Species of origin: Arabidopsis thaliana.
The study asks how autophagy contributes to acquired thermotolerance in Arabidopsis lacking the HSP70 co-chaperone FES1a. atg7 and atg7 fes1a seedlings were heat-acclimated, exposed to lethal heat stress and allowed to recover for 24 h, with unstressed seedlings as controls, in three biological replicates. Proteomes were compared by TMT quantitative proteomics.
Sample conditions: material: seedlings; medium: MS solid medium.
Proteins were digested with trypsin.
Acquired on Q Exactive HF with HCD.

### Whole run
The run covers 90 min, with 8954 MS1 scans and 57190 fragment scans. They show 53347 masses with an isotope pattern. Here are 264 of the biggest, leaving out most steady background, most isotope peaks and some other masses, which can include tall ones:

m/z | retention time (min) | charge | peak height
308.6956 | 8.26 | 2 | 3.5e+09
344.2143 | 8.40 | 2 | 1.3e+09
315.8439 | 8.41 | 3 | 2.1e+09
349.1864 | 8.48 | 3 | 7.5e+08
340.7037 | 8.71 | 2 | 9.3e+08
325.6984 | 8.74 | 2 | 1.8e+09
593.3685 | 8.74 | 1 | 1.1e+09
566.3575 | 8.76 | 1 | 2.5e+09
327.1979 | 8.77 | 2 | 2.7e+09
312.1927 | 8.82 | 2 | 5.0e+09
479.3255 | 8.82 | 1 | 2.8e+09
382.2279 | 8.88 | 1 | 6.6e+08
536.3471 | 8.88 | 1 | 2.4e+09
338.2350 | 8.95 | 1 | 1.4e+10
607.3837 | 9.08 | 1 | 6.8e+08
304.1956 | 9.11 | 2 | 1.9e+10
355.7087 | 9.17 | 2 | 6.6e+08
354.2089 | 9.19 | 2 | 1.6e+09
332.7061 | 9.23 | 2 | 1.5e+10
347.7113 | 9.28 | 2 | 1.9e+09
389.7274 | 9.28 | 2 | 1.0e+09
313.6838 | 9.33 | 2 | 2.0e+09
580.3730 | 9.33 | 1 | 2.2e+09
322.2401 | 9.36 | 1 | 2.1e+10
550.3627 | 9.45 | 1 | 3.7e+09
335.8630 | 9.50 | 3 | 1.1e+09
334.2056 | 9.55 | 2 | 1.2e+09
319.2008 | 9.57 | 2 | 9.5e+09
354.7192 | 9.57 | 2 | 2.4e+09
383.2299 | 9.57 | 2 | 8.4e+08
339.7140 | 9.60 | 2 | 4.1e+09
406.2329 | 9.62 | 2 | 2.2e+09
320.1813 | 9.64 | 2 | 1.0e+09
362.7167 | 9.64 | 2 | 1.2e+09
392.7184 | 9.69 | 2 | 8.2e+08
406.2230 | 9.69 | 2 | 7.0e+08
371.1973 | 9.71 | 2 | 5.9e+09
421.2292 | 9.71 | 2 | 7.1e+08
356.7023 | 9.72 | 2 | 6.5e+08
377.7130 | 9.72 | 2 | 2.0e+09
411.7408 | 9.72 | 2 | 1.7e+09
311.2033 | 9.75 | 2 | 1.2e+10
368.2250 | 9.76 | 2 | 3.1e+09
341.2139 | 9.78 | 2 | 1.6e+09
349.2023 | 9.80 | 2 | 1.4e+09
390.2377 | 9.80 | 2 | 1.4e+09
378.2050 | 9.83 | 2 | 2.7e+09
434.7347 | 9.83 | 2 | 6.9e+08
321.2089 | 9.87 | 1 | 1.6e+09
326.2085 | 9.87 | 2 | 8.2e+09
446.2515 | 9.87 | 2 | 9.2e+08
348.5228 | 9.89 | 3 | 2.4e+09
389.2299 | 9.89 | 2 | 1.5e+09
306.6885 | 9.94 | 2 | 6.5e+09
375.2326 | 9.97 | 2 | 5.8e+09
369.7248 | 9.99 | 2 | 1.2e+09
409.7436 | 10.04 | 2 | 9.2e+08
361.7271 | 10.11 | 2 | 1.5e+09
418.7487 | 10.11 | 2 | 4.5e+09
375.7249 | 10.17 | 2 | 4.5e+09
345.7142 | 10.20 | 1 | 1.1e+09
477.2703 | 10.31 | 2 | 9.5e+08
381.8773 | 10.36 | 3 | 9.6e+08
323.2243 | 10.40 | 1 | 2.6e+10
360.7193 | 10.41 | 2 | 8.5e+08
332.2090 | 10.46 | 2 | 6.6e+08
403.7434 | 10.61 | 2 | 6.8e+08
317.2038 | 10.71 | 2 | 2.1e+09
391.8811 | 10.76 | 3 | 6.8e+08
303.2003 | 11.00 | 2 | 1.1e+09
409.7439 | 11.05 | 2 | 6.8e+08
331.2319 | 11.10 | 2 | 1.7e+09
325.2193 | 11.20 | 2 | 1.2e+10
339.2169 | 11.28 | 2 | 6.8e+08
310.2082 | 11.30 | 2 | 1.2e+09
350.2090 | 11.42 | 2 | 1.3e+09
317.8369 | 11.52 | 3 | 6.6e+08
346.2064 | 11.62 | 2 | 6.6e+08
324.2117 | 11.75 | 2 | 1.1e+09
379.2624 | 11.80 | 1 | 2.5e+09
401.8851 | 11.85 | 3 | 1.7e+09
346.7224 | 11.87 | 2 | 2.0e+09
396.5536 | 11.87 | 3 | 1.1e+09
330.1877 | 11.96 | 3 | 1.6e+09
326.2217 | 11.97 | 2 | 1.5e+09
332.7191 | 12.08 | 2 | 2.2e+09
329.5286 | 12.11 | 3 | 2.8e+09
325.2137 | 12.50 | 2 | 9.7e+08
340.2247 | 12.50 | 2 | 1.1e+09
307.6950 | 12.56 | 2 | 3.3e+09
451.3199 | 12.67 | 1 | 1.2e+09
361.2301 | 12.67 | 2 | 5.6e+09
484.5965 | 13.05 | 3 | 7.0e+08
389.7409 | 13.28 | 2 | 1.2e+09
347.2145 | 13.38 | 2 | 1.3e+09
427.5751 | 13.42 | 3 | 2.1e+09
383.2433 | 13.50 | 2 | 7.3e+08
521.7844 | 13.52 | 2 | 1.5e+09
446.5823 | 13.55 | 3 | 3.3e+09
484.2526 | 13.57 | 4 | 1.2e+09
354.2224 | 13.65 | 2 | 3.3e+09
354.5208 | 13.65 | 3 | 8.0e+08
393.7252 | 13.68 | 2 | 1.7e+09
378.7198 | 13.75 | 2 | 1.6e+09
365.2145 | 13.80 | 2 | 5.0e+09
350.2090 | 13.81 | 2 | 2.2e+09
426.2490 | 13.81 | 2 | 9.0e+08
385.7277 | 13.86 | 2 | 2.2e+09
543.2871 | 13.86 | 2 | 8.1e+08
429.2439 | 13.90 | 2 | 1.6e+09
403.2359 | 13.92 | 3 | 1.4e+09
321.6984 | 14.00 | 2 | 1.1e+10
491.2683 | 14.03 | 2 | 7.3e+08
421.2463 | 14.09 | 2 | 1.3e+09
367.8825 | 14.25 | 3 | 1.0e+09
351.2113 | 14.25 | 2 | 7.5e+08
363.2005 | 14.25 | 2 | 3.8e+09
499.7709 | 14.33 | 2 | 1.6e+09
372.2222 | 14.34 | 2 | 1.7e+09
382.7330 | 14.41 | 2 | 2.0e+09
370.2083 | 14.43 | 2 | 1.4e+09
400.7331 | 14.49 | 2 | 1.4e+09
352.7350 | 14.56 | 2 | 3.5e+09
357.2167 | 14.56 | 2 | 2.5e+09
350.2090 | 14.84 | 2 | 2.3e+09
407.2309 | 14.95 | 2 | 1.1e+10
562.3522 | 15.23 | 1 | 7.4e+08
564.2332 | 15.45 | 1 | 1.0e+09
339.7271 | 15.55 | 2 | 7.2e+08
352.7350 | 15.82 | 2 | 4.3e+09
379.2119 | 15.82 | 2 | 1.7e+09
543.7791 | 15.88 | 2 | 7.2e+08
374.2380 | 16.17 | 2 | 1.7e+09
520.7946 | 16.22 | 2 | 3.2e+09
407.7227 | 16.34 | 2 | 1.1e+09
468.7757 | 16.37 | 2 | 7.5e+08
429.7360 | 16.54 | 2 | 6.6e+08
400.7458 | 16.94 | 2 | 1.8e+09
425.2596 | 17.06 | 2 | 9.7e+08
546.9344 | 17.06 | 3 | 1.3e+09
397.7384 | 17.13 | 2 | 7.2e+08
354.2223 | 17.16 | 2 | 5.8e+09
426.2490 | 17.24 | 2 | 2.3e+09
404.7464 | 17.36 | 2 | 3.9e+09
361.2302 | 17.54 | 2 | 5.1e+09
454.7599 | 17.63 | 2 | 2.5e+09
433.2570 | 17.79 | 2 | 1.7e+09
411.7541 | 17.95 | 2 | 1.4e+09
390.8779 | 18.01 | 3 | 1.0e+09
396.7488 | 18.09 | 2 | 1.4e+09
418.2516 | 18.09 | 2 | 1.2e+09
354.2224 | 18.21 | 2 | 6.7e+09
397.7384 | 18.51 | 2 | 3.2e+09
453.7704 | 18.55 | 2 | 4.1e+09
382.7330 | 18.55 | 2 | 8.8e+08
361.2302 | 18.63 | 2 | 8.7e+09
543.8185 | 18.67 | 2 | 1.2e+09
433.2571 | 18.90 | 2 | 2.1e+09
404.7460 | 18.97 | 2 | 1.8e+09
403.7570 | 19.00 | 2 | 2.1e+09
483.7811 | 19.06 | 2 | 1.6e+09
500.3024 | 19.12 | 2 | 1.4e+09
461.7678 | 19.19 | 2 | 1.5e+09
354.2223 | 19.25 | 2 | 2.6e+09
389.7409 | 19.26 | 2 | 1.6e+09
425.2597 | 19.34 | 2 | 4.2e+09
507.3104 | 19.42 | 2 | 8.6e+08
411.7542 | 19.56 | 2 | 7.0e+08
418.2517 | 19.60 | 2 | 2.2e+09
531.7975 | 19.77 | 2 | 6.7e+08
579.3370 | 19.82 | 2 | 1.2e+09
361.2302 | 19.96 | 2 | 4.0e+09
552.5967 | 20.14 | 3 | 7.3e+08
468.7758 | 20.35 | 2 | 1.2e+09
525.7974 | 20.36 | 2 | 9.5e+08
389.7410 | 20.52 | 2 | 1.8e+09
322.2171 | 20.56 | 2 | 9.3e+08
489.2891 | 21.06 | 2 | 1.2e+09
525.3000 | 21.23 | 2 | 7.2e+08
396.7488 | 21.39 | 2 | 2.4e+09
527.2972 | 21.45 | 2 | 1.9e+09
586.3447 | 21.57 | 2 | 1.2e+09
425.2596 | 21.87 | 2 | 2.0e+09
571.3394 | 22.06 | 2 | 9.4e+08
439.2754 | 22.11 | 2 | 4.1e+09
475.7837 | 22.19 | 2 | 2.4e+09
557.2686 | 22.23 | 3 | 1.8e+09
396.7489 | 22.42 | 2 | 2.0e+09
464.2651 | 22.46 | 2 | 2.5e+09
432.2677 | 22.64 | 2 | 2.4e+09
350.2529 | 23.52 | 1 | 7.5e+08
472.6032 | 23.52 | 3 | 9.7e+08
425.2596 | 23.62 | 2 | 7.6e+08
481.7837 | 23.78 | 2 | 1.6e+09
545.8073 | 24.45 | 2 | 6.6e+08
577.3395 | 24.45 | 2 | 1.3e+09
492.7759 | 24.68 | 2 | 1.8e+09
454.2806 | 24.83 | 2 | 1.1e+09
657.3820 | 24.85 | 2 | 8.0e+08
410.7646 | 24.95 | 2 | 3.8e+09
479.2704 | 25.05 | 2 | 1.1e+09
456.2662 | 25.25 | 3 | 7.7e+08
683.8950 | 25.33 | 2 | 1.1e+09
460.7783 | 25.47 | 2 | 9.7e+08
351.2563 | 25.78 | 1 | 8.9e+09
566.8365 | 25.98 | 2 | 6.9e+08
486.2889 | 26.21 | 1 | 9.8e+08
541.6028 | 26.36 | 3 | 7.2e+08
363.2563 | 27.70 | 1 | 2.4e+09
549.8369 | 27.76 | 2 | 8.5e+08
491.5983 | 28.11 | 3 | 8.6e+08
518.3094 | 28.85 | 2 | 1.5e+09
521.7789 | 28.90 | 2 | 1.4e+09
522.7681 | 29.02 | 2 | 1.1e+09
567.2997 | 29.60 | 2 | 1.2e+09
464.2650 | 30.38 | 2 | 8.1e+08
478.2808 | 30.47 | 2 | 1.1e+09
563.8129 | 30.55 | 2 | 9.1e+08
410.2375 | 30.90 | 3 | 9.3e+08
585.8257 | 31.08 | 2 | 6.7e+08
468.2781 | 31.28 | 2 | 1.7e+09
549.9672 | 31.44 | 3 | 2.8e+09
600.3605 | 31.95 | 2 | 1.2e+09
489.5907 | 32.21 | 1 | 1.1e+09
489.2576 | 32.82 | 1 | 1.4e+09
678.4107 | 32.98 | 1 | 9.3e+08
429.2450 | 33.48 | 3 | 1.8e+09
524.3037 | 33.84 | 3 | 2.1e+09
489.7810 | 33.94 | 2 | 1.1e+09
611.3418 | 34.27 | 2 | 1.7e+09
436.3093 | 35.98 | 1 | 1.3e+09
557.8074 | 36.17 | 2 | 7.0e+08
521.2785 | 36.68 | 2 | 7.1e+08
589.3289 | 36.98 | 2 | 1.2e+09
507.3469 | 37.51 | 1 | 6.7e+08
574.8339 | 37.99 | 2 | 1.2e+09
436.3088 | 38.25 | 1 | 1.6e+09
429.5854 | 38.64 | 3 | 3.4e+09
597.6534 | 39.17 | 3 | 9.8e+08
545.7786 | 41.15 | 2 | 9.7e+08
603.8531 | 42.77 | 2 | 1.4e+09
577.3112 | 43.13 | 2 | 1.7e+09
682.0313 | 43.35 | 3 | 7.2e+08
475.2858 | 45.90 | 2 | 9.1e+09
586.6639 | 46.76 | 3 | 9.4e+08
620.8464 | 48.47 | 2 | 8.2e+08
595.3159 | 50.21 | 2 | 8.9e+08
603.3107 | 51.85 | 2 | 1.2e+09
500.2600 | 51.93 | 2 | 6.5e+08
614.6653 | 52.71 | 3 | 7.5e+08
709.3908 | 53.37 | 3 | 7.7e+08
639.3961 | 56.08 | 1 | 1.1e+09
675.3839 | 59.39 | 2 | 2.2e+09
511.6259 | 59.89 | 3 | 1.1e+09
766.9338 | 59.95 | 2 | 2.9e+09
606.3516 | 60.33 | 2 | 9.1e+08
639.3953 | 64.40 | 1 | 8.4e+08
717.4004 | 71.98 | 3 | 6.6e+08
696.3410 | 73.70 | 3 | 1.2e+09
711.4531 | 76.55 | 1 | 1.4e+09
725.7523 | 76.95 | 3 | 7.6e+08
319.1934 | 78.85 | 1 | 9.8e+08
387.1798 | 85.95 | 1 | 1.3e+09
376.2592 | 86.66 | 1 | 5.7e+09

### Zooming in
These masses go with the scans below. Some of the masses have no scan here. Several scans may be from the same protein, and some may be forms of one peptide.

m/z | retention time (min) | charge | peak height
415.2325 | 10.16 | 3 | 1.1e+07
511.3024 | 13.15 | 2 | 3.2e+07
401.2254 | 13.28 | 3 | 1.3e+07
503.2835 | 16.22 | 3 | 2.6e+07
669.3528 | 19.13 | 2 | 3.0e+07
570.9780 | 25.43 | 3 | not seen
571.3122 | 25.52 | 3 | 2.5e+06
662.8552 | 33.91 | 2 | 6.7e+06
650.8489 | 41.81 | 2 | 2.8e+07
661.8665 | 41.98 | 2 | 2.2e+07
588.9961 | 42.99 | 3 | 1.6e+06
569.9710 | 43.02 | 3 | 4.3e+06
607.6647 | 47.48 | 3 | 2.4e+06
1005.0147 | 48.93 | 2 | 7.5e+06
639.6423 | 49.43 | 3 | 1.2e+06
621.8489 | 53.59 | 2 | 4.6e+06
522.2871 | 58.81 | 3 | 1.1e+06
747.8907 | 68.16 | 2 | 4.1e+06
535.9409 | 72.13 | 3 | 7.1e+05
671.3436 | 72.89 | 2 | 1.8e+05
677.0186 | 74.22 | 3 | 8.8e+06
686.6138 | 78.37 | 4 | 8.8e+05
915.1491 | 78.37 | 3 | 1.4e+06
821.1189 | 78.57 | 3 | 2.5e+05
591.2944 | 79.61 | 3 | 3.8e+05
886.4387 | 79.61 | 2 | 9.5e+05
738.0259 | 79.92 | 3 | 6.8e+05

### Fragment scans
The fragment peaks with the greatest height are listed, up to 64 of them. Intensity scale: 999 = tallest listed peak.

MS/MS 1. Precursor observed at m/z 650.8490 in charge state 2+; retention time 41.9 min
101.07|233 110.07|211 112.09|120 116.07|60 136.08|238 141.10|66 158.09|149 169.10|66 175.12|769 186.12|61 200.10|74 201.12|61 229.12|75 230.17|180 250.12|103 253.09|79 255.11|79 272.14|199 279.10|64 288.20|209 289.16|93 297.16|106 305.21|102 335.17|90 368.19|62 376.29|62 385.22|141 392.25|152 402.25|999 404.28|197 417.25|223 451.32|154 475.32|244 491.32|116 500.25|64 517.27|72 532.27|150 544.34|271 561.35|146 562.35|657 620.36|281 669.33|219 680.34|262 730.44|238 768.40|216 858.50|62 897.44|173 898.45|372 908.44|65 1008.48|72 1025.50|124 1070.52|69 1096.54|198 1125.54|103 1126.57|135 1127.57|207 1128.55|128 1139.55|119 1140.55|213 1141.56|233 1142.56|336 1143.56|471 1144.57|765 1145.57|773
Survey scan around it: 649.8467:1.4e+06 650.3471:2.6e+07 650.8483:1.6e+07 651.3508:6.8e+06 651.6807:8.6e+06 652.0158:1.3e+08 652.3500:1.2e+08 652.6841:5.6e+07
Peak annotations:
175.12	y1+
289.16	y2+
402.25	y3+
517.27	y4+
680.34	y5+
908.44	y7+
392.25	b1+
491.32	b2+
620.36	b3+
898.45	b5+
158.09	y1-NH3+
272.14	y2-NH3+
385.22	y3-NH3+
500.25	y4-NH3+
112.09	immonium R-NH3
136.08	immonium Y
305.21	cleaved tag
Matches: {"[TMTpro]-SVEYDLNR as its M+1 isotope": "99%"}
Source protein: Serine/threonine-protein kinase STN8, chloroplastic (STN8, Q9LZV4)

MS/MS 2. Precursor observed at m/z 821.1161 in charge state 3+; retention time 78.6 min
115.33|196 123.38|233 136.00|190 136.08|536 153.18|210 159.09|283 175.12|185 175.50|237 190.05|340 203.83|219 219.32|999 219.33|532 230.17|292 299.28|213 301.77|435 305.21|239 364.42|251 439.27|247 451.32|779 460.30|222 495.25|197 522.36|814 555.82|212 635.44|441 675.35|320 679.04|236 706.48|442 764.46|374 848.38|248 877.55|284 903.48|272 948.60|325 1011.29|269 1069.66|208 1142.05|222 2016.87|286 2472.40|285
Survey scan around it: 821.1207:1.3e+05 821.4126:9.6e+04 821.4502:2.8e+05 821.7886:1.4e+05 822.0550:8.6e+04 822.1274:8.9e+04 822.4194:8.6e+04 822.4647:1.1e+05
Peak annotations:
451.32	y1+
522.36	y2+
635.44	y3+
706.48	y4+
764.46	b5+
877.55	b6+
948.60	b7+
136.08	immonium Y
159.09	immonium W
305.21	cleaved tag
Matches: {"[TMTpro]-AFIAGIADDNGYGWAIAK[TMTpro]": "90%"}
Source protein: Enoyl-[acyl-carrier-protein] reductase [NADH], chloroplastic (MOD1, Q9SLA8)

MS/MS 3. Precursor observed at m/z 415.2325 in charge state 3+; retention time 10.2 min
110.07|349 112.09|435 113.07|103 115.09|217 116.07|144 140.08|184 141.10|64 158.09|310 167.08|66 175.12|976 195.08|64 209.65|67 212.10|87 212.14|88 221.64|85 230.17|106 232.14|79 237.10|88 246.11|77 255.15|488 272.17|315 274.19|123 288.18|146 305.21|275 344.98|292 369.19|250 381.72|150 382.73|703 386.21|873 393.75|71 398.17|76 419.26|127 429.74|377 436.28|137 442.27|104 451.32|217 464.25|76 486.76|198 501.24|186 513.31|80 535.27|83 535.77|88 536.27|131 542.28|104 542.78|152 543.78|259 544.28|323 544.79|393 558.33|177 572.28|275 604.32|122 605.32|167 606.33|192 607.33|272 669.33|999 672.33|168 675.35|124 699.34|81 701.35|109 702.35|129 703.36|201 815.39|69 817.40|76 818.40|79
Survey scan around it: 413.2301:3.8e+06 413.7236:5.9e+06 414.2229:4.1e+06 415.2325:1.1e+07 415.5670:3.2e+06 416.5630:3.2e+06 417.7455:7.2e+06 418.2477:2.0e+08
Peak annotations:
175.12	y1+
272.17	y2+
386.21	y3+
501.24	y4+
572.28	y5+
669.33	y6+
419.26	b1+
288.18	b2++
429.74	b5++
486.76	b6++
158.09	y1-NH3+
255.15	y2-NH3+
369.19	y3-NH3+
558.33	b2-NH3+
212.10	internal-NP
398.17	internal-PADN
112.09	immonium R-NH3
305.21	cleaved tag
Matches: {"[TMTpro]-NRPADNPR": "99%"}
Source protein: Flowering time control protein FY (FY, Q6NLV4)

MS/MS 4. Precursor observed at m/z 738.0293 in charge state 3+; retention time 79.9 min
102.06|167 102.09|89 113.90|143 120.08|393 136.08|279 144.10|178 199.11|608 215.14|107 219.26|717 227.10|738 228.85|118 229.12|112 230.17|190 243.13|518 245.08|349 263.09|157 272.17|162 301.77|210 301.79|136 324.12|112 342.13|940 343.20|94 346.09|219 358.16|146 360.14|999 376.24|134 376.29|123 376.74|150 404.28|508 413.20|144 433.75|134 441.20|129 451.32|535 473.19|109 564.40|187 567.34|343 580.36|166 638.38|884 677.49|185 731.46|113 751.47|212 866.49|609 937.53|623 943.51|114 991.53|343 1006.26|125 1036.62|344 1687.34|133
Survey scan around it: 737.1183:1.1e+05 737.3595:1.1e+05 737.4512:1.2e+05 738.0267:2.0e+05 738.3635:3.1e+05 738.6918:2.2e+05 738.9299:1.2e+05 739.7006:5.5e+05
Peak annotations:
263.09	y2+
360.14	y3+
404.28	b1+
567.34	b2+
638.38	b3+
751.47	b4+
866.49	b5+
937.53	b6+
245.08	y2-H2O+
342.13	y3-H2O+
441.20	y4-H2O+
376.29	a1+
199.11	internal-PE-CO
227.10	internal-PE
229.12	internal-LD
102.06	immonium E
120.08	immonium F
136.08	immonium Y
Matches: {"[TMTpro]-VYALDAVFDNPEDVPED": "99%"}
Source protein: Enoyl-[acyl-carrier-protein] reductase [NADH], chloroplastic (MOD1, Q9SLA8)

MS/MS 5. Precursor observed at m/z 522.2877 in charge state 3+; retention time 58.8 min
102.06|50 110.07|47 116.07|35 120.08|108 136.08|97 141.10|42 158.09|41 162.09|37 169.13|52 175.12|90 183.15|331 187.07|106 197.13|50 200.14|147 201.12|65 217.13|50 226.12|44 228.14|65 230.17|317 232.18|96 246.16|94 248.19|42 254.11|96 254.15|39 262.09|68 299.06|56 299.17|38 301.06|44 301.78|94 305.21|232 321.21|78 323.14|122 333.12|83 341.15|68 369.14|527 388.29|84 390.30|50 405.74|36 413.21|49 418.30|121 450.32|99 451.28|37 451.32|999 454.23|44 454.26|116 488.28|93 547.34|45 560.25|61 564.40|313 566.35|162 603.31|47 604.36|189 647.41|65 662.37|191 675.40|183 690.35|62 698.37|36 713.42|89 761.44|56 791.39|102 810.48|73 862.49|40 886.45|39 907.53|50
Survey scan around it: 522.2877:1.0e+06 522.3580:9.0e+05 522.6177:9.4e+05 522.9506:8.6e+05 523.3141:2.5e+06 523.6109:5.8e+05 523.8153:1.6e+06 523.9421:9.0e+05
Peak annotations:
175.12	y1+
246.16	y2+
488.28	y4+
603.31	y5+
690.35	y6+
791.39	y7+
418.30	b1+
547.34	b2+
604.36	b3+
675.40	b4+
158.09	y1-NH3+
390.30	a1+
647.41	a4+
102.06	immonium E
305.21	cleaved tag
Matches: {"[TMTpro]-LEGAVTSDIEAR": "99%"}
Source protein: ubiquitinyl hydrolase 1 (AT9943_LOCUS350, A0A7G2DRW9)

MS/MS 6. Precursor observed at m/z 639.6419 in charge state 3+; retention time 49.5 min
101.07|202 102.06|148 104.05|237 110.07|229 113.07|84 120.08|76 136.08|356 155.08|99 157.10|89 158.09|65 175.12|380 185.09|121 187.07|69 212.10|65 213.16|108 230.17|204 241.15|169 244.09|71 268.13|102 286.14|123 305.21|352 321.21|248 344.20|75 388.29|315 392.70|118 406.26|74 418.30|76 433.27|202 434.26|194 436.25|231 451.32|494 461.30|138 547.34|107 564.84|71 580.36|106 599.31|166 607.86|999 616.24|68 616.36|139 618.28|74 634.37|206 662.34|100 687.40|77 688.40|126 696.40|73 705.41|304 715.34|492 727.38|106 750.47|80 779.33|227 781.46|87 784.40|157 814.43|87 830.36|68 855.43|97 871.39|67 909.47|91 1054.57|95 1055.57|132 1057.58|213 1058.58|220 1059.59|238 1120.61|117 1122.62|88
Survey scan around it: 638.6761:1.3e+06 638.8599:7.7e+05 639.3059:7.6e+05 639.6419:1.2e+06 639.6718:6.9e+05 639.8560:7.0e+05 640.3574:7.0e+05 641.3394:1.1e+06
Peak annotations: no ion series assigned
Matches: no reliable match

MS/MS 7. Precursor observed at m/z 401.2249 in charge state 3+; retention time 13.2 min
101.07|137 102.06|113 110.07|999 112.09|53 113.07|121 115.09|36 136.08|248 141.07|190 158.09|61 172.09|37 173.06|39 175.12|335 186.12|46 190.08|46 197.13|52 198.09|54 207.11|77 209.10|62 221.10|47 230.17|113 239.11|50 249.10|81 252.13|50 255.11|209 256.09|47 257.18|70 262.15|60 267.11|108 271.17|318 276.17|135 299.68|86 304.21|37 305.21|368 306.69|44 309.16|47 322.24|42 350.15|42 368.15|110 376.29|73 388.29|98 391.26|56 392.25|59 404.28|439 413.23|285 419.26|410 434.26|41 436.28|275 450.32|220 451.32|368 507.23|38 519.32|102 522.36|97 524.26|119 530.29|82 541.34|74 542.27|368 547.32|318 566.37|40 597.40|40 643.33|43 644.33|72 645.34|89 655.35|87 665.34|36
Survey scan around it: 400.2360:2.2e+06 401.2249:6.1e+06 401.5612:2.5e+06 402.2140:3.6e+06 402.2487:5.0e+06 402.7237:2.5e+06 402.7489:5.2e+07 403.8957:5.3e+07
Peak annotations:
175.12	y1+
276.17	y2+
413.23	y3+
207.11	y3++
542.27	y4+
655.35	y5+
419.26	b1+
547.32	b2+
158.09	y1-NH3+
524.26	y4-H2O+
530.29	b2-NH3+
391.26	a1+
519.32	a2+
350.15	internal-EHT-H2O
368.15	internal-EHT
101.07	immonium Q
102.06	immonium E
110.07	immonium H
112.09	immonium R-NH3
305.21	cleaved tag
Matches: {"[TMTpro]-NQIEHTR": "50%", "[TMTpro]-NQLEHTR": "50%"}
Source protein: Sn1-specific diacylglycerol lipase alpha (AXX17_At3g14600, A0A178VMV7)

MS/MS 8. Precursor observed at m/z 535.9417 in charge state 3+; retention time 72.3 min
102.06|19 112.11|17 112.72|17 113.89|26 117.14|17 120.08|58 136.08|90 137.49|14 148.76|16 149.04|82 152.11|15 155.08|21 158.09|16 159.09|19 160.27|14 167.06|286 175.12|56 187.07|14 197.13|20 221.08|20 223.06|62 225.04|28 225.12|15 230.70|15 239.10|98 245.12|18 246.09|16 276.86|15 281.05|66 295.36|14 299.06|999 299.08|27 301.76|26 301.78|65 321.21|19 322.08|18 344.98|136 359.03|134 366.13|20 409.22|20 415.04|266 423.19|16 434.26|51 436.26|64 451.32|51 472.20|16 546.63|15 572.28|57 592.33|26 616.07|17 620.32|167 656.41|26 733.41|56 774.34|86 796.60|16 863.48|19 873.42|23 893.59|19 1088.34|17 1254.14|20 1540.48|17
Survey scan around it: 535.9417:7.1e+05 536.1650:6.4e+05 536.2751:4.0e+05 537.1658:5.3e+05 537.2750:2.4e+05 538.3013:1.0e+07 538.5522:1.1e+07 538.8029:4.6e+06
Peak annotations:
175.12	y1+
409.22	y3+
572.28	y4+
774.34	y6+
873.42	y7+
434.26	b1+
620.32	b3+
733.41	b4+
158.09	y1-NH3+
245.12	y2-NH3+
592.33	a3+
102.06	immonium E
120.08	immonium F
136.08	immonium Y
Matches: {"[TMTpro]-EGELVSDYFSR": "99%"}
Source protein: Copia-type polyprotein (T20K12.230, Q9M2D1)

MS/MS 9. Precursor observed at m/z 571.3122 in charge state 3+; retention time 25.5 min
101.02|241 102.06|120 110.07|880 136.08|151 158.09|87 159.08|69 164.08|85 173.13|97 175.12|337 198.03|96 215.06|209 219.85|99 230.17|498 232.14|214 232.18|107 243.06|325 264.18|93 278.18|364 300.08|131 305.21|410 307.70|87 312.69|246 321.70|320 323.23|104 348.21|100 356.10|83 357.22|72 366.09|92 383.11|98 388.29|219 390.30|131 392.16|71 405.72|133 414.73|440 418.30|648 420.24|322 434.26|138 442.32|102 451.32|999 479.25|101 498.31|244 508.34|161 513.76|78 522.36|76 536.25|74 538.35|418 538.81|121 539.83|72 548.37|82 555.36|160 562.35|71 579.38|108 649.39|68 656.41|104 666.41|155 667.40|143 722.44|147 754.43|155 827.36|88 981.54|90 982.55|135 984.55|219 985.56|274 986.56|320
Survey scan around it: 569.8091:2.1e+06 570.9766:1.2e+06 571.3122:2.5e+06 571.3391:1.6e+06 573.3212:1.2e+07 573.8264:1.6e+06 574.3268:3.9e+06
Peak annotations:
451.32	y1+
538.35	y2+
667.40	y3+
754.43	y4+
418.30	b1+
555.36	b2+
278.18	b2++
321.70	b3++
357.22	b4++
414.73	b5++
479.25	b6++
649.39	y3-H2O+
312.69	b3-H2O++
348.21	b4-H2O++
405.72	b5-H2O++
513.76	b7-H2O++
390.30	a1+
159.08	internal-SA
102.06	immonium E
110.07	immonium H
305.21	cleaved tag
Matches: {"[TMTpro]-IHSADESESK[TMTpro] as its M+1 isotope": "99%"}
Source protein: ubiquitinyl hydrolase 1 (AT9943_LOCUS350, A0A7G2DRW9)

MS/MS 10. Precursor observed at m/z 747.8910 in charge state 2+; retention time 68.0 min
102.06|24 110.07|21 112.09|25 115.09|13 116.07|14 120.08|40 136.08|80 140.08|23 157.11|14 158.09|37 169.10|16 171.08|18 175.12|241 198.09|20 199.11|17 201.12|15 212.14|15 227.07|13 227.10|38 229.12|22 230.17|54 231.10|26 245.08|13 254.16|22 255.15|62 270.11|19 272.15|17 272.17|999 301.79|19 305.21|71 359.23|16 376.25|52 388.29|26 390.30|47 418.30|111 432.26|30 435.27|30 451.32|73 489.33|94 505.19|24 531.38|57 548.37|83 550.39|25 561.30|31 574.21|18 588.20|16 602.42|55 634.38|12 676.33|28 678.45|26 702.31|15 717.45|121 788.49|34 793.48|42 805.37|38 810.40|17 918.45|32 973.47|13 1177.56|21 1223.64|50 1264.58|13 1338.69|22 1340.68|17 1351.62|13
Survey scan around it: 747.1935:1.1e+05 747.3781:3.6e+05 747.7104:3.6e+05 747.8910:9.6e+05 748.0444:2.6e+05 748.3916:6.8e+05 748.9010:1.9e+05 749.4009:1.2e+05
Peak annotations:
175.12	y1+
272.17	y2+
702.31	y6+
418.30	b1+
531.38	b2+
678.45	b3+
793.48	b4+
157.11	y1-H2O+
158.09	y1-NH3+
254.16	y2-H2O+
255.15	y2-NH3+
390.30	a1+
227.07	internal-DE-H2O
245.08	internal-DE
270.11	internal-GDP
102.06	immonium E
112.09	immonium R-NH3
120.08	immonium F
305.21	cleaved tag
Matches: {"[TMTpro]-ILFDEEGDPR": "99%"}
Source protein: Serine/threonine-protein kinase BSK2 (BSK2, Q9LS26)
Apparently also in the isolation window: [TMTpro]-ALIDATSSGSDLEDESGIR/3 at m/z 747.38, with y4+ 432.26, b2+ 489.33, y5+ 561.30, b3+ 602.42, y6+ 676.33, b4+ 717.45, b5+ 788.49, y7+ 805.37, y8+ 918.45

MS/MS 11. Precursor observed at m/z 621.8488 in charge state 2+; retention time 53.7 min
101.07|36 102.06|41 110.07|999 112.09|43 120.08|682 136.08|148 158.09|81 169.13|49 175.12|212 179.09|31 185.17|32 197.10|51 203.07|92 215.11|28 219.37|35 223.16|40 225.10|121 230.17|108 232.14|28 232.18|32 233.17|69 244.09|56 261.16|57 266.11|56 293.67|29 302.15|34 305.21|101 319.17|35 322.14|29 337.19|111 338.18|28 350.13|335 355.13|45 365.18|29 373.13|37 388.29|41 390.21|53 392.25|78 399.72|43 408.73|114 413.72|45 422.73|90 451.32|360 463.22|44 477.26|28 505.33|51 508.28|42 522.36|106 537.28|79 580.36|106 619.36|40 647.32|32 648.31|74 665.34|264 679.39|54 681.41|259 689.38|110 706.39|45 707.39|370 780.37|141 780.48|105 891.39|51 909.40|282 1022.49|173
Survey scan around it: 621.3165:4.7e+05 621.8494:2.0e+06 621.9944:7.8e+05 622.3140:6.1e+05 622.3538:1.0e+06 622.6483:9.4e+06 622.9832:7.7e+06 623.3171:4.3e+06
Peak annotations:
451.32	y1+
580.36	y2+
681.41	y3+
780.48	y4+
203.07	b2+
350.13	b3+
463.22	b4+
322.14	a3+
102.06	immonium E
120.08	immonium F
305.21	cleaved tag
Matches: {"SDFLVTEK[TMTpro]": "99%"}
Source protein: Serine/threonine-protein kinase STN8, chloroplastic (STN8, Q9LZV4)

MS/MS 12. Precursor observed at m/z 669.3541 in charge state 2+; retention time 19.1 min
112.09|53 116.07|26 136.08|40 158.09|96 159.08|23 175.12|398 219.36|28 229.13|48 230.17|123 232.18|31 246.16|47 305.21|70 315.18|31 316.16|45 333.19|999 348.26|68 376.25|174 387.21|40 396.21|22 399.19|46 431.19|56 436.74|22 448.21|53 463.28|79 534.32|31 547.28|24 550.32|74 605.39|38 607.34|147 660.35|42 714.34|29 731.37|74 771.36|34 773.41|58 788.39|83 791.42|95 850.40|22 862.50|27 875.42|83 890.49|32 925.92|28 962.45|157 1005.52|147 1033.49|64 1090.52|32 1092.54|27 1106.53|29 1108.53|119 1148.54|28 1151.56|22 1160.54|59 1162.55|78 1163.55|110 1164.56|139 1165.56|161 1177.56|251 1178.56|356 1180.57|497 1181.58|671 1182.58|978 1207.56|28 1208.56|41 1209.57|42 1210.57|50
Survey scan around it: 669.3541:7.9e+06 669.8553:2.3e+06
Peak annotations:
175.12	y1+
246.16	y2+
333.19	y3+
448.21	y4+
547.28	y5+
731.37	y7+
788.39	y8+
875.42	y9+
962.45	y10+
376.25	b1+
463.28	b2+
550.32	b3+
607.34	b4+
791.42	b6+
890.49	b7+
1005.52	b8+
1092.54	b9+
158.09	y1-NH3+
229.13	y2-NH3+
315.18	y3-H2O+
316.16	y3-NH3+
431.19	y4-NH3+
714.34	y7-NH3+
771.36	y8-NH3+
773.41	b6-H2O+
348.26	a1+
862.50	a7+
660.35	prec-H2O++
159.08	internal-SA
399.19	internal-PSVD
112.09	immonium R-NH3
305.21	cleaved tag
Matches: {"[TMTpro]-ASSGPSVDSAR": "99%"}
Source protein: 26S proteasome non-ATPase regulatory subunit 2 homolog B (RPN1B, Q6XJG8)

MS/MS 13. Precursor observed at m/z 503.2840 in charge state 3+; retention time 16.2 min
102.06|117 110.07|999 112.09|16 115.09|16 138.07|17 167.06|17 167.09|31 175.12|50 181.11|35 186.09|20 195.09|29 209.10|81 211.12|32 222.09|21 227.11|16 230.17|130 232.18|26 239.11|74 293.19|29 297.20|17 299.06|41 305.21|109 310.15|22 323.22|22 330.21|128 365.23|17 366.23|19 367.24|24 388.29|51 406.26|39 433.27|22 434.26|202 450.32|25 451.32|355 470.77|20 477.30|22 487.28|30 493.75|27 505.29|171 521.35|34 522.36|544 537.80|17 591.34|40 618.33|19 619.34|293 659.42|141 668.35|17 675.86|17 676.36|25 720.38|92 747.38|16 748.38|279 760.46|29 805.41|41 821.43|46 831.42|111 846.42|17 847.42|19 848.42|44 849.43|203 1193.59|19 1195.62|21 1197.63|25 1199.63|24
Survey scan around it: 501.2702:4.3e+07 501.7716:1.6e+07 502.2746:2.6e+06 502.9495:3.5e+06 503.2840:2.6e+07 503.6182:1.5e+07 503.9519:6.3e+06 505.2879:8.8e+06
Peak annotations:
451.32	y1+
522.36	y2+
659.42	y3+
330.21	y3++
760.46	y4+
537.80	y7++
434.26	b1+
505.29	b2+
619.34	b3+
748.38	b4+
849.43	b5+
493.75	b6++
487.28	b2-H2O+
831.42	b5-H2O+
406.26	a1+
477.30	a2+
591.34	a3+
720.38	a4+
821.43	a5+
181.11	internal-HA-CO
186.09	internal-AN
209.10	internal-HA
211.12	internal-TH-CO
239.11	internal-TH
310.15	internal-THA
102.06	immonium E
110.07	immonium H
305.21	cleaved tag
Matches: {"[TMTpro]-EANETHAK[TMTpro]": "99%"}
Source protein: RNA-binding NOB1-like protein (NOB1, Q9FLL1)

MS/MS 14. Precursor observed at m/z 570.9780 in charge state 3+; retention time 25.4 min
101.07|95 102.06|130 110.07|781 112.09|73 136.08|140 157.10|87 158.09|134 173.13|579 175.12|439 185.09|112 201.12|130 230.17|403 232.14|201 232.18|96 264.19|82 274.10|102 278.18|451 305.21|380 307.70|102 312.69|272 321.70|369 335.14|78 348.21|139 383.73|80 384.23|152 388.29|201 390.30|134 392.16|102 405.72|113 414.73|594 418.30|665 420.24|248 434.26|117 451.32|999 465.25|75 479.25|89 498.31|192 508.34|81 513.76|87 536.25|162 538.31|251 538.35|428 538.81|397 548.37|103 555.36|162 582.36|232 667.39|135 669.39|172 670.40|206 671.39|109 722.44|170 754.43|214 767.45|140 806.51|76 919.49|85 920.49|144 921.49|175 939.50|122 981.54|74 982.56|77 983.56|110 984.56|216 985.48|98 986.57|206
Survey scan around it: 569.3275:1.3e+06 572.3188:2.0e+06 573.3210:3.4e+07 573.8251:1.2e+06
Peak annotations:
451.32	y1+
538.35	y2+
667.39	y3+
754.43	y4+
418.30	b1+
555.36	b2+
278.18	b2++
321.70	b3++
414.73	b5++
479.25	b6++
312.69	b3-H2O++
348.21	b4-H2O++
405.72	b5-H2O++
513.76	b7-H2O++
390.30	a1+
274.10	internal-SAD
102.06	immonium E
110.07	immonium H
305.21	cleaved tag
Matches: {"[TMTpro]-IHSADESESK[TMTpro]": "99%"}
Source protein: ubiquitinyl hydrolase 1 (AT9943_LOCUS350, A0A7G2DRW9)

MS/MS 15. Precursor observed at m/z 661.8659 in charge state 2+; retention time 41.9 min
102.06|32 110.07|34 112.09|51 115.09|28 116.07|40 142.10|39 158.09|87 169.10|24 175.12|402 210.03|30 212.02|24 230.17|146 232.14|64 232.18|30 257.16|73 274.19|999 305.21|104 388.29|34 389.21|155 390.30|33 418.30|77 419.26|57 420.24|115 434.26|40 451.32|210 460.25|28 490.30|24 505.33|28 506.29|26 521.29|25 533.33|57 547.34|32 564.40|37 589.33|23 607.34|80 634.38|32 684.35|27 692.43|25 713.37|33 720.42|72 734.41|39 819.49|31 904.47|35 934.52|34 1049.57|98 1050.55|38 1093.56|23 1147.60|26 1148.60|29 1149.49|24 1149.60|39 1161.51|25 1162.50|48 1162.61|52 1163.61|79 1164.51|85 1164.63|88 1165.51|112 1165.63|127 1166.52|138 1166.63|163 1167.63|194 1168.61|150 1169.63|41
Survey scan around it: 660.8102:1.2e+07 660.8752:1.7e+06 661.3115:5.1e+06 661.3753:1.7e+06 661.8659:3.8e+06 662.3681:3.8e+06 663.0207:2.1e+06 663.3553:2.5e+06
Peak annotations:
175.12	y1+
274.19	y2+
389.21	y3+
904.47	y8+
419.26	b1+
506.29	b2+
607.34	b3+
720.42	b4+
819.49	b5+
934.52	b6+
1148.60	b8+
158.09	y1-NH3+
257.16	y2-NH3+
589.33	b3-H2O+
692.43	a4+
112.09	immonium R-NH3
305.21	cleaved tag
1149.60	b8+ 13C
Matches: {"[TMTpro]-NSTLVDDVR": "99%"}
Source protein: Serine/threonine-protein kinase STN8, chloroplastic (STN8, Q9LZV4)

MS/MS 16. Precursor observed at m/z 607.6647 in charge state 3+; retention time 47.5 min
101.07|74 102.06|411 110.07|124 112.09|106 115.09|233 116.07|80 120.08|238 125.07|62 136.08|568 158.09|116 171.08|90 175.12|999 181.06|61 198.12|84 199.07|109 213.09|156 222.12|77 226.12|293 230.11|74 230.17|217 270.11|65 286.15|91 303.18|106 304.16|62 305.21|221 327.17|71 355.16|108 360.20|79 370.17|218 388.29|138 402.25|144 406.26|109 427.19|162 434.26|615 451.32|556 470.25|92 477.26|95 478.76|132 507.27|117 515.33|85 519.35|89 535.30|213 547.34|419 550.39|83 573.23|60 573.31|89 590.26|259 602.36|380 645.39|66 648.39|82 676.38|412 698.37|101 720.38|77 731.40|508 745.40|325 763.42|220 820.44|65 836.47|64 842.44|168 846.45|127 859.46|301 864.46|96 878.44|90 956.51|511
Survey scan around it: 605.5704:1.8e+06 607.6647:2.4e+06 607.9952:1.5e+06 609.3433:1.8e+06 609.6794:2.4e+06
Peak annotations:
175.12	y1+
303.18	y2+
402.25	y3+
515.33	y4+
602.36	y5+
731.40	y6+
859.46	y7+
956.51	y8+
478.76	y8++
434.26	b1+
547.34	b2+
676.38	b3+
763.42	b4+
864.46	b5+
158.09	y1-NH3+
286.15	y2-NH3+
842.44	y7-NH3+
470.25	y8-NH3++
745.40	b4-H2O+
846.45	b5-H2O+
406.26	a1+
519.35	a2+
648.39	a3+
836.47	a5+
198.12	internal-PQ-CO
226.12	internal-PQ
327.17	internal-TPQ
355.16	internal-PQE
101.07	immonium Q
102.06	immonium E
112.09	immonium R-NH3
305.21	cleaved tag
Matches: {"[TMTpro]-EIESTPQESLVQR as its M+1 isotope": "99%"}
Source protein: Ferric reduction oxidase 2 (FRO2, P92949)

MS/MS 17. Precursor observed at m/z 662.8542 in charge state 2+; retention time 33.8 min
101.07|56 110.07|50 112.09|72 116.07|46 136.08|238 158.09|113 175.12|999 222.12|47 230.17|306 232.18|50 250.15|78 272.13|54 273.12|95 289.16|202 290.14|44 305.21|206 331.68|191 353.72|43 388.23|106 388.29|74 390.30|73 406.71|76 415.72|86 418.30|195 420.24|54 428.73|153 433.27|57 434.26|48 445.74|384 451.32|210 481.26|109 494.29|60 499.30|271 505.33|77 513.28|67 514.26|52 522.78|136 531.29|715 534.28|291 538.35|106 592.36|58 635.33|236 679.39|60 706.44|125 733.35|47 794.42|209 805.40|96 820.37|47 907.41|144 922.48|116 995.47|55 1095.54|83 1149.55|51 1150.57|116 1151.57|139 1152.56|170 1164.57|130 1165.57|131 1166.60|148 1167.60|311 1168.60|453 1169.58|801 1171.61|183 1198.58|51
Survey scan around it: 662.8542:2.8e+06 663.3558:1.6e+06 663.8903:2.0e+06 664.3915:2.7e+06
Peak annotations:
175.12	y1+
290.14	y2+
531.29	y4+
733.35	y6+
820.37	y7+
907.41	y8+
418.30	b1+
505.33	b2+
592.36	b3+
679.39	b4+
794.42	b5+
922.48	b6+
1150.57	b8+
158.09	y1-NH3+
272.13	y2-H2O+
273.12	y2-NH3+
513.28	y4-H2O+
514.26	y4-NH3+
390.30	a1+
101.07	immonium Q
112.09	immonium R-NH3
305.21	cleaved tag
Matches: {"[TMTpro]-LSSSDQIDR": "99%"}
Source protein: Ferric reduction oxidase 2 (FRO2, P92949)

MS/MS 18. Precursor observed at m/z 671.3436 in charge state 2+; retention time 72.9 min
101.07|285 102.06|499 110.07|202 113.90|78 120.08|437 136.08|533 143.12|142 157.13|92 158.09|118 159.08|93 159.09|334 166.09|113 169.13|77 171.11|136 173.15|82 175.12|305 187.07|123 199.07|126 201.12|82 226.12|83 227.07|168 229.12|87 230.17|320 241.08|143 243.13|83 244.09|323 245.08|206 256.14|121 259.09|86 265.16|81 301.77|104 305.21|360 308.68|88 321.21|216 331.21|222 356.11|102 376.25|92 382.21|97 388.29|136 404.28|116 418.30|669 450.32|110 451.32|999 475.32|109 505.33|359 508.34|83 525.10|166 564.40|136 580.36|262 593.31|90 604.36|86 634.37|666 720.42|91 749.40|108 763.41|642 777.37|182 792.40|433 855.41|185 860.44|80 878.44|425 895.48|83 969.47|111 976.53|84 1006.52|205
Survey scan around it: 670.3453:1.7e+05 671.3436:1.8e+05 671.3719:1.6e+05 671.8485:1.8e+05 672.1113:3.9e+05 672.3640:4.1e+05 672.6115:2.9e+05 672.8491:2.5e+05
Peak annotations:
166.09	y1+
265.16	y2+
418.30	b1+
505.33	b2+
634.37	b3+
763.41	b4+
878.44	b5+
860.44	b5-H2O+
101.07	immonium Q
102.06	immonium E
120.08	immonium F
305.21	cleaved tag
Matches: {"[TMTpro]-LSEEDQAVF": "99%"}
Source protein: Translationally-controlled tumor protein 1 (TCTP1, P31265)

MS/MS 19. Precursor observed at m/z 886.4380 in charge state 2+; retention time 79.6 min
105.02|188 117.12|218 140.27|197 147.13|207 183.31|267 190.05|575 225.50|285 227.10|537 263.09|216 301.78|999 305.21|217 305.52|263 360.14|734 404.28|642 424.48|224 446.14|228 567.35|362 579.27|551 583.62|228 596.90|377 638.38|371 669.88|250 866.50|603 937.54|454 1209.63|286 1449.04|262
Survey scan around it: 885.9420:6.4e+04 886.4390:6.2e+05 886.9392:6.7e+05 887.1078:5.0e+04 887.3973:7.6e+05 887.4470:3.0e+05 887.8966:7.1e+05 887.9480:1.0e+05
Compared with scan 4, this peptide measures about 440.20 Da lighter. Recurring here: scan 4's b1+, b2+, b3+, b5+, b6+, y2+ and y3+.
Peak annotations:
263.09	y2+
360.14	y3+
404.28	b1+
567.35	b2+
638.38	b3+
866.50	b5+
937.54	b6+
305.21	cleaved tag
Matches: {"[TMTpro]-VYALDAVFDNPED": "99%"}
Source protein: Enoyl-[acyl-carrier-protein] reductase [NADH], chloroplastic (MOD1, Q9SLA8)

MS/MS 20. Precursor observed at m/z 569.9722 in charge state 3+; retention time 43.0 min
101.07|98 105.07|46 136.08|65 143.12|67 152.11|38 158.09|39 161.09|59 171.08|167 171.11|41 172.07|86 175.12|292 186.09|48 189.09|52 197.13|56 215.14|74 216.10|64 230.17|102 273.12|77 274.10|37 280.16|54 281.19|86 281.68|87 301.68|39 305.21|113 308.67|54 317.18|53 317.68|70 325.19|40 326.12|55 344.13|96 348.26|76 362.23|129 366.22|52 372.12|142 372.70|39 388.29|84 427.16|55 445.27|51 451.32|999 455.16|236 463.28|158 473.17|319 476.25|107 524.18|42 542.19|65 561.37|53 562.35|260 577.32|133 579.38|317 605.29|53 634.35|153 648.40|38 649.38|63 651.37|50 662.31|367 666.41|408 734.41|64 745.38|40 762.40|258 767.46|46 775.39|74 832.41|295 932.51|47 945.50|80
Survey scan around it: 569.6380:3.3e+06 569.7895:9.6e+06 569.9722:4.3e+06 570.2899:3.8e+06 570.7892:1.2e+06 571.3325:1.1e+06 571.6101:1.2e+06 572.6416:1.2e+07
Peak annotations:
175.12	y1+
476.25	y4+
605.29	y5+
662.31	y6+
775.39	y7+
832.41	y8+
945.50	y9+
362.23	b1+
463.28	b2+
577.32	b3+
634.35	b4+
762.40	b5+
932.51	b7+
158.09	y1-NH3+
273.12	y2-NH3+
445.27	b2-H2O+
745.38	b5-NH3+
734.41	a5+
274.10	internal-GES
101.07	immonium Q
305.21	cleaved tag
Matches: {"[TMTpro]-GTNGQLGIGESVDR as its M+1 isotope": "99%"}
Source protein: Ultraviolet-B receptor UVR8 (UVR8, Q9FN03)

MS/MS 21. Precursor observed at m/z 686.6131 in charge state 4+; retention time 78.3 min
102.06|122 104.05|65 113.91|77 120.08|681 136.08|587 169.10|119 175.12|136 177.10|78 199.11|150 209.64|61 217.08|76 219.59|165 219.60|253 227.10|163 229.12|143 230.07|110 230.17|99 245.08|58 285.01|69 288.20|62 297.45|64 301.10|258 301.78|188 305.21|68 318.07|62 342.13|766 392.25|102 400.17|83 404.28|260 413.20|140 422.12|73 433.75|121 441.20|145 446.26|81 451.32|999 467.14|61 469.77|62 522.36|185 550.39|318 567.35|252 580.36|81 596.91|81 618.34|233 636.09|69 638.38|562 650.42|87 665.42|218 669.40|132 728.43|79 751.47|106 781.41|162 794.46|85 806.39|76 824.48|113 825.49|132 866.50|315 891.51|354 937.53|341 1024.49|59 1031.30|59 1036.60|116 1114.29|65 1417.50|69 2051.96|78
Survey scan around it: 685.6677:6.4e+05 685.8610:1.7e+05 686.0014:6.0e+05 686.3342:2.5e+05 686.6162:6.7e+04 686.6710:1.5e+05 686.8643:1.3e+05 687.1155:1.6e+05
Relative to scan 4, this peptide measures about 531.36 Da heavier. Shared peaks include scan 4's b1+, b2+, b3+, b4+, b5+ and b6+. Moved by the same mass: scan 4's y2+ to 794.46 (y4+ here), y3+ to 891.51 (y5+ here).
Peak annotations:
451.32	y1+
550.39	y2+
665.42	y3+
794.46	y4+
891.51	y5+
446.26	y5++
404.28	b1+
567.35	b2+
638.38	b3+
751.47	b4+
866.50	b5+
937.53	b6+
1036.60	b7+
199.11	internal-PE-CO
217.08	internal-ED-CO
227.10	internal-PE
229.12	internal-LD
245.08	internal-ED
342.13	internal-PED
441.20	internal-PEDV
102.06	immonium E
120.08	immonium F
136.08	immonium Y
305.21	cleaved tag
Matches: {"[TMTpro]-VYALDAVFDNPEDVPEDVK[TMTpro]": "99%"}
Source protein: Enoyl-[acyl-carrier-protein] reductase [NADH], chloroplastic (MOD1, Q9SLA8)

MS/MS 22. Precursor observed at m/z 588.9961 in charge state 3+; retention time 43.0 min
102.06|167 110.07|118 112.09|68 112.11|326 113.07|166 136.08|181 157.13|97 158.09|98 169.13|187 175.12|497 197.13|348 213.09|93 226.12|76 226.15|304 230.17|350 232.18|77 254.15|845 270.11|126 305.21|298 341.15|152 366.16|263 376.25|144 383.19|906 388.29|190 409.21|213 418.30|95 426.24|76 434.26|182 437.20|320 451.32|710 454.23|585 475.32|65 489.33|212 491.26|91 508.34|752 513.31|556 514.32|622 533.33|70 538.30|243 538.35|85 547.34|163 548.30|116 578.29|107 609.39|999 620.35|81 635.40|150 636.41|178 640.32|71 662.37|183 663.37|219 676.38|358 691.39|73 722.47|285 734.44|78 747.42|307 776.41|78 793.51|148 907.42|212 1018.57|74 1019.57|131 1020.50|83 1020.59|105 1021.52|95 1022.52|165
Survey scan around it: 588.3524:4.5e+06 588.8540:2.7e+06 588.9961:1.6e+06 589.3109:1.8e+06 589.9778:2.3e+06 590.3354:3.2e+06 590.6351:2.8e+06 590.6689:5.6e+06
Peak annotations:
451.32	y1+
508.34	y2+
734.44	y4+
418.30	b1+
533.33	b2+
620.35	b3+
691.39	b4+
102.06	immonium E
305.21	cleaved tag
Matches: {"[TMTpro]-LDSAQPDPEGK[TMTpro]": "90%"}
Source protein: Putative L-ascorbate peroxidase 6 (APX6, Q8GY91)
Apparently also in the isolation window: [TMTpro]-EIEAIGGNTSASASR/3 at m/z 589.65, with y1+ 175.12, y5+ 491.26, b2+ 547.34, y6+ 578.29, b3+ 676.38, b4+ 747.42, y10+ 907.42, y11+ 1020.50

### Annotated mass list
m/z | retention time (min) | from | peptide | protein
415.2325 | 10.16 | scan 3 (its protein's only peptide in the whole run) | [TMTpro]-NRPADNPR | FY (rests on one peptide)
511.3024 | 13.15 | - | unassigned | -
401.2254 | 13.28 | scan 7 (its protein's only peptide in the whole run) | [TMTpro]-NQIEHTR (I or L uncertain) | Sn1-specific diacylglycerol lipase alpha (A0A178VMV7) (rests on one peptide)
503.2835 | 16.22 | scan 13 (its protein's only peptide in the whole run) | [TMTpro]-EANETHAK[TMTpro] | NOB1 (rests on one peptide)
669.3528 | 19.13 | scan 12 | [TMTpro]-ASSGPSVDSAR | RPN1B
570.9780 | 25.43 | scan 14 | [TMTpro]-IHSADESESK[TMTpro] | ubiquitinyl hydrolase 1 (A0A7G2DRW9)
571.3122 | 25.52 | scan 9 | [TMTpro]-IHSADESESK[TMTpro] as its M+1 isotope | ubiquitinyl hydrolase 1 (A0A7G2DRW9)
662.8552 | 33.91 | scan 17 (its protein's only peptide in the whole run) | [TMTpro]-LSSSDQIDR | FRO2 (rests on one peptide)
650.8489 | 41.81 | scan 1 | [TMTpro]-SVEYDLNR as its M+1 isotope | STN8
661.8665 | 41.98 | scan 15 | [TMTpro]-NSTLVDDVR | STN8
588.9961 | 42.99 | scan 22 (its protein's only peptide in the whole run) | [TMTpro]-LDSAQPDPEGK[TMTpro] | APX6 (rests on one peptide)
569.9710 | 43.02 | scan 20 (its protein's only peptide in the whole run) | [TMTpro]-GTNGQLGIGESVDR as its M+1 isotope | UVR8 (rests on one peptide)
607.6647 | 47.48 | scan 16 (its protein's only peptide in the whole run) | [TMTpro]-EIESTPQESLVQR as its M+1 isotope | FRO2 (rests on one peptide)
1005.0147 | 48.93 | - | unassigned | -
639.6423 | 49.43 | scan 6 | unassigned | -
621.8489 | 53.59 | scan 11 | SDFLVTEK[TMTpro] | STN8
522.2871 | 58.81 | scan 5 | [TMTpro]-LEGAVTSDIEAR | ubiquitinyl hydrolase 1 (A0A7G2DRW9)
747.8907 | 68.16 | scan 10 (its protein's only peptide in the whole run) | [TMTpro]-ILFDEEGDPR | BSK2 (rests on one peptide)
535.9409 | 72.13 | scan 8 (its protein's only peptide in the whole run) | [TMTpro]-EGELVSDYFSR | T20K12.230 (rests on one peptide)
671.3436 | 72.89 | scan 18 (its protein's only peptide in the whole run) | [TMTpro]-LSEEDQAVF | TCTP1 (rests on one peptide)
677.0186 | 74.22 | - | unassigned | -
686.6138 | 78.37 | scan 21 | [TMTpro]-VYALDAVFDNPEDVPEDVK[TMTpro] | MOD1
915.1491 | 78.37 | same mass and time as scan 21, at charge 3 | [TMTpro]-VYALDAVFDNPEDVPEDVK[TMTpro] | MOD1
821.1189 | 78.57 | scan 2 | [TMTpro]-AFIAGIADDNGYGWAIAK[TMTpro] | MOD1
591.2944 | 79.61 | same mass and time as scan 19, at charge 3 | [TMTpro]-VYALDAVFDNPED | MOD1
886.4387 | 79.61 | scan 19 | [TMTpro]-VYALDAVFDNPED | MOD1
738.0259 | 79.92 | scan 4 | [TMTpro]-VYALDAVFDNPEDVPED | MOD1

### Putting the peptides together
- Scans 1, 11 and 15: 3 peptides of Serine/threonine-protein kinase STN8, chloroplastic (STN8, Q9LZV4). These scans cover residues 131-138, 156-164 and 419-426 of its 495 residues.
- Scans 2, 4, 19 and 21: 4 peptides of Enoyl-[acyl-carrier-protein] reductase [NADH], chloroplastic (MOD1, Q9SLA8). These scans cover residues 97-114 and 161-179 of its 390 residues.
- Scans 5, 9 and 14: 2 peptides of ubiquitinyl hydrolase 1 (AT9943_LOCUS350, A0A7G2DRW9). These scans cover residues 214-225 and 804-813 of its 1420 residues.
- Scans 16 and 17: 2 peptides of Ferric reduction oxidase 2 (FRO2, P92949). These scans cover residues 414-422 and 655-667 of its 725 residues.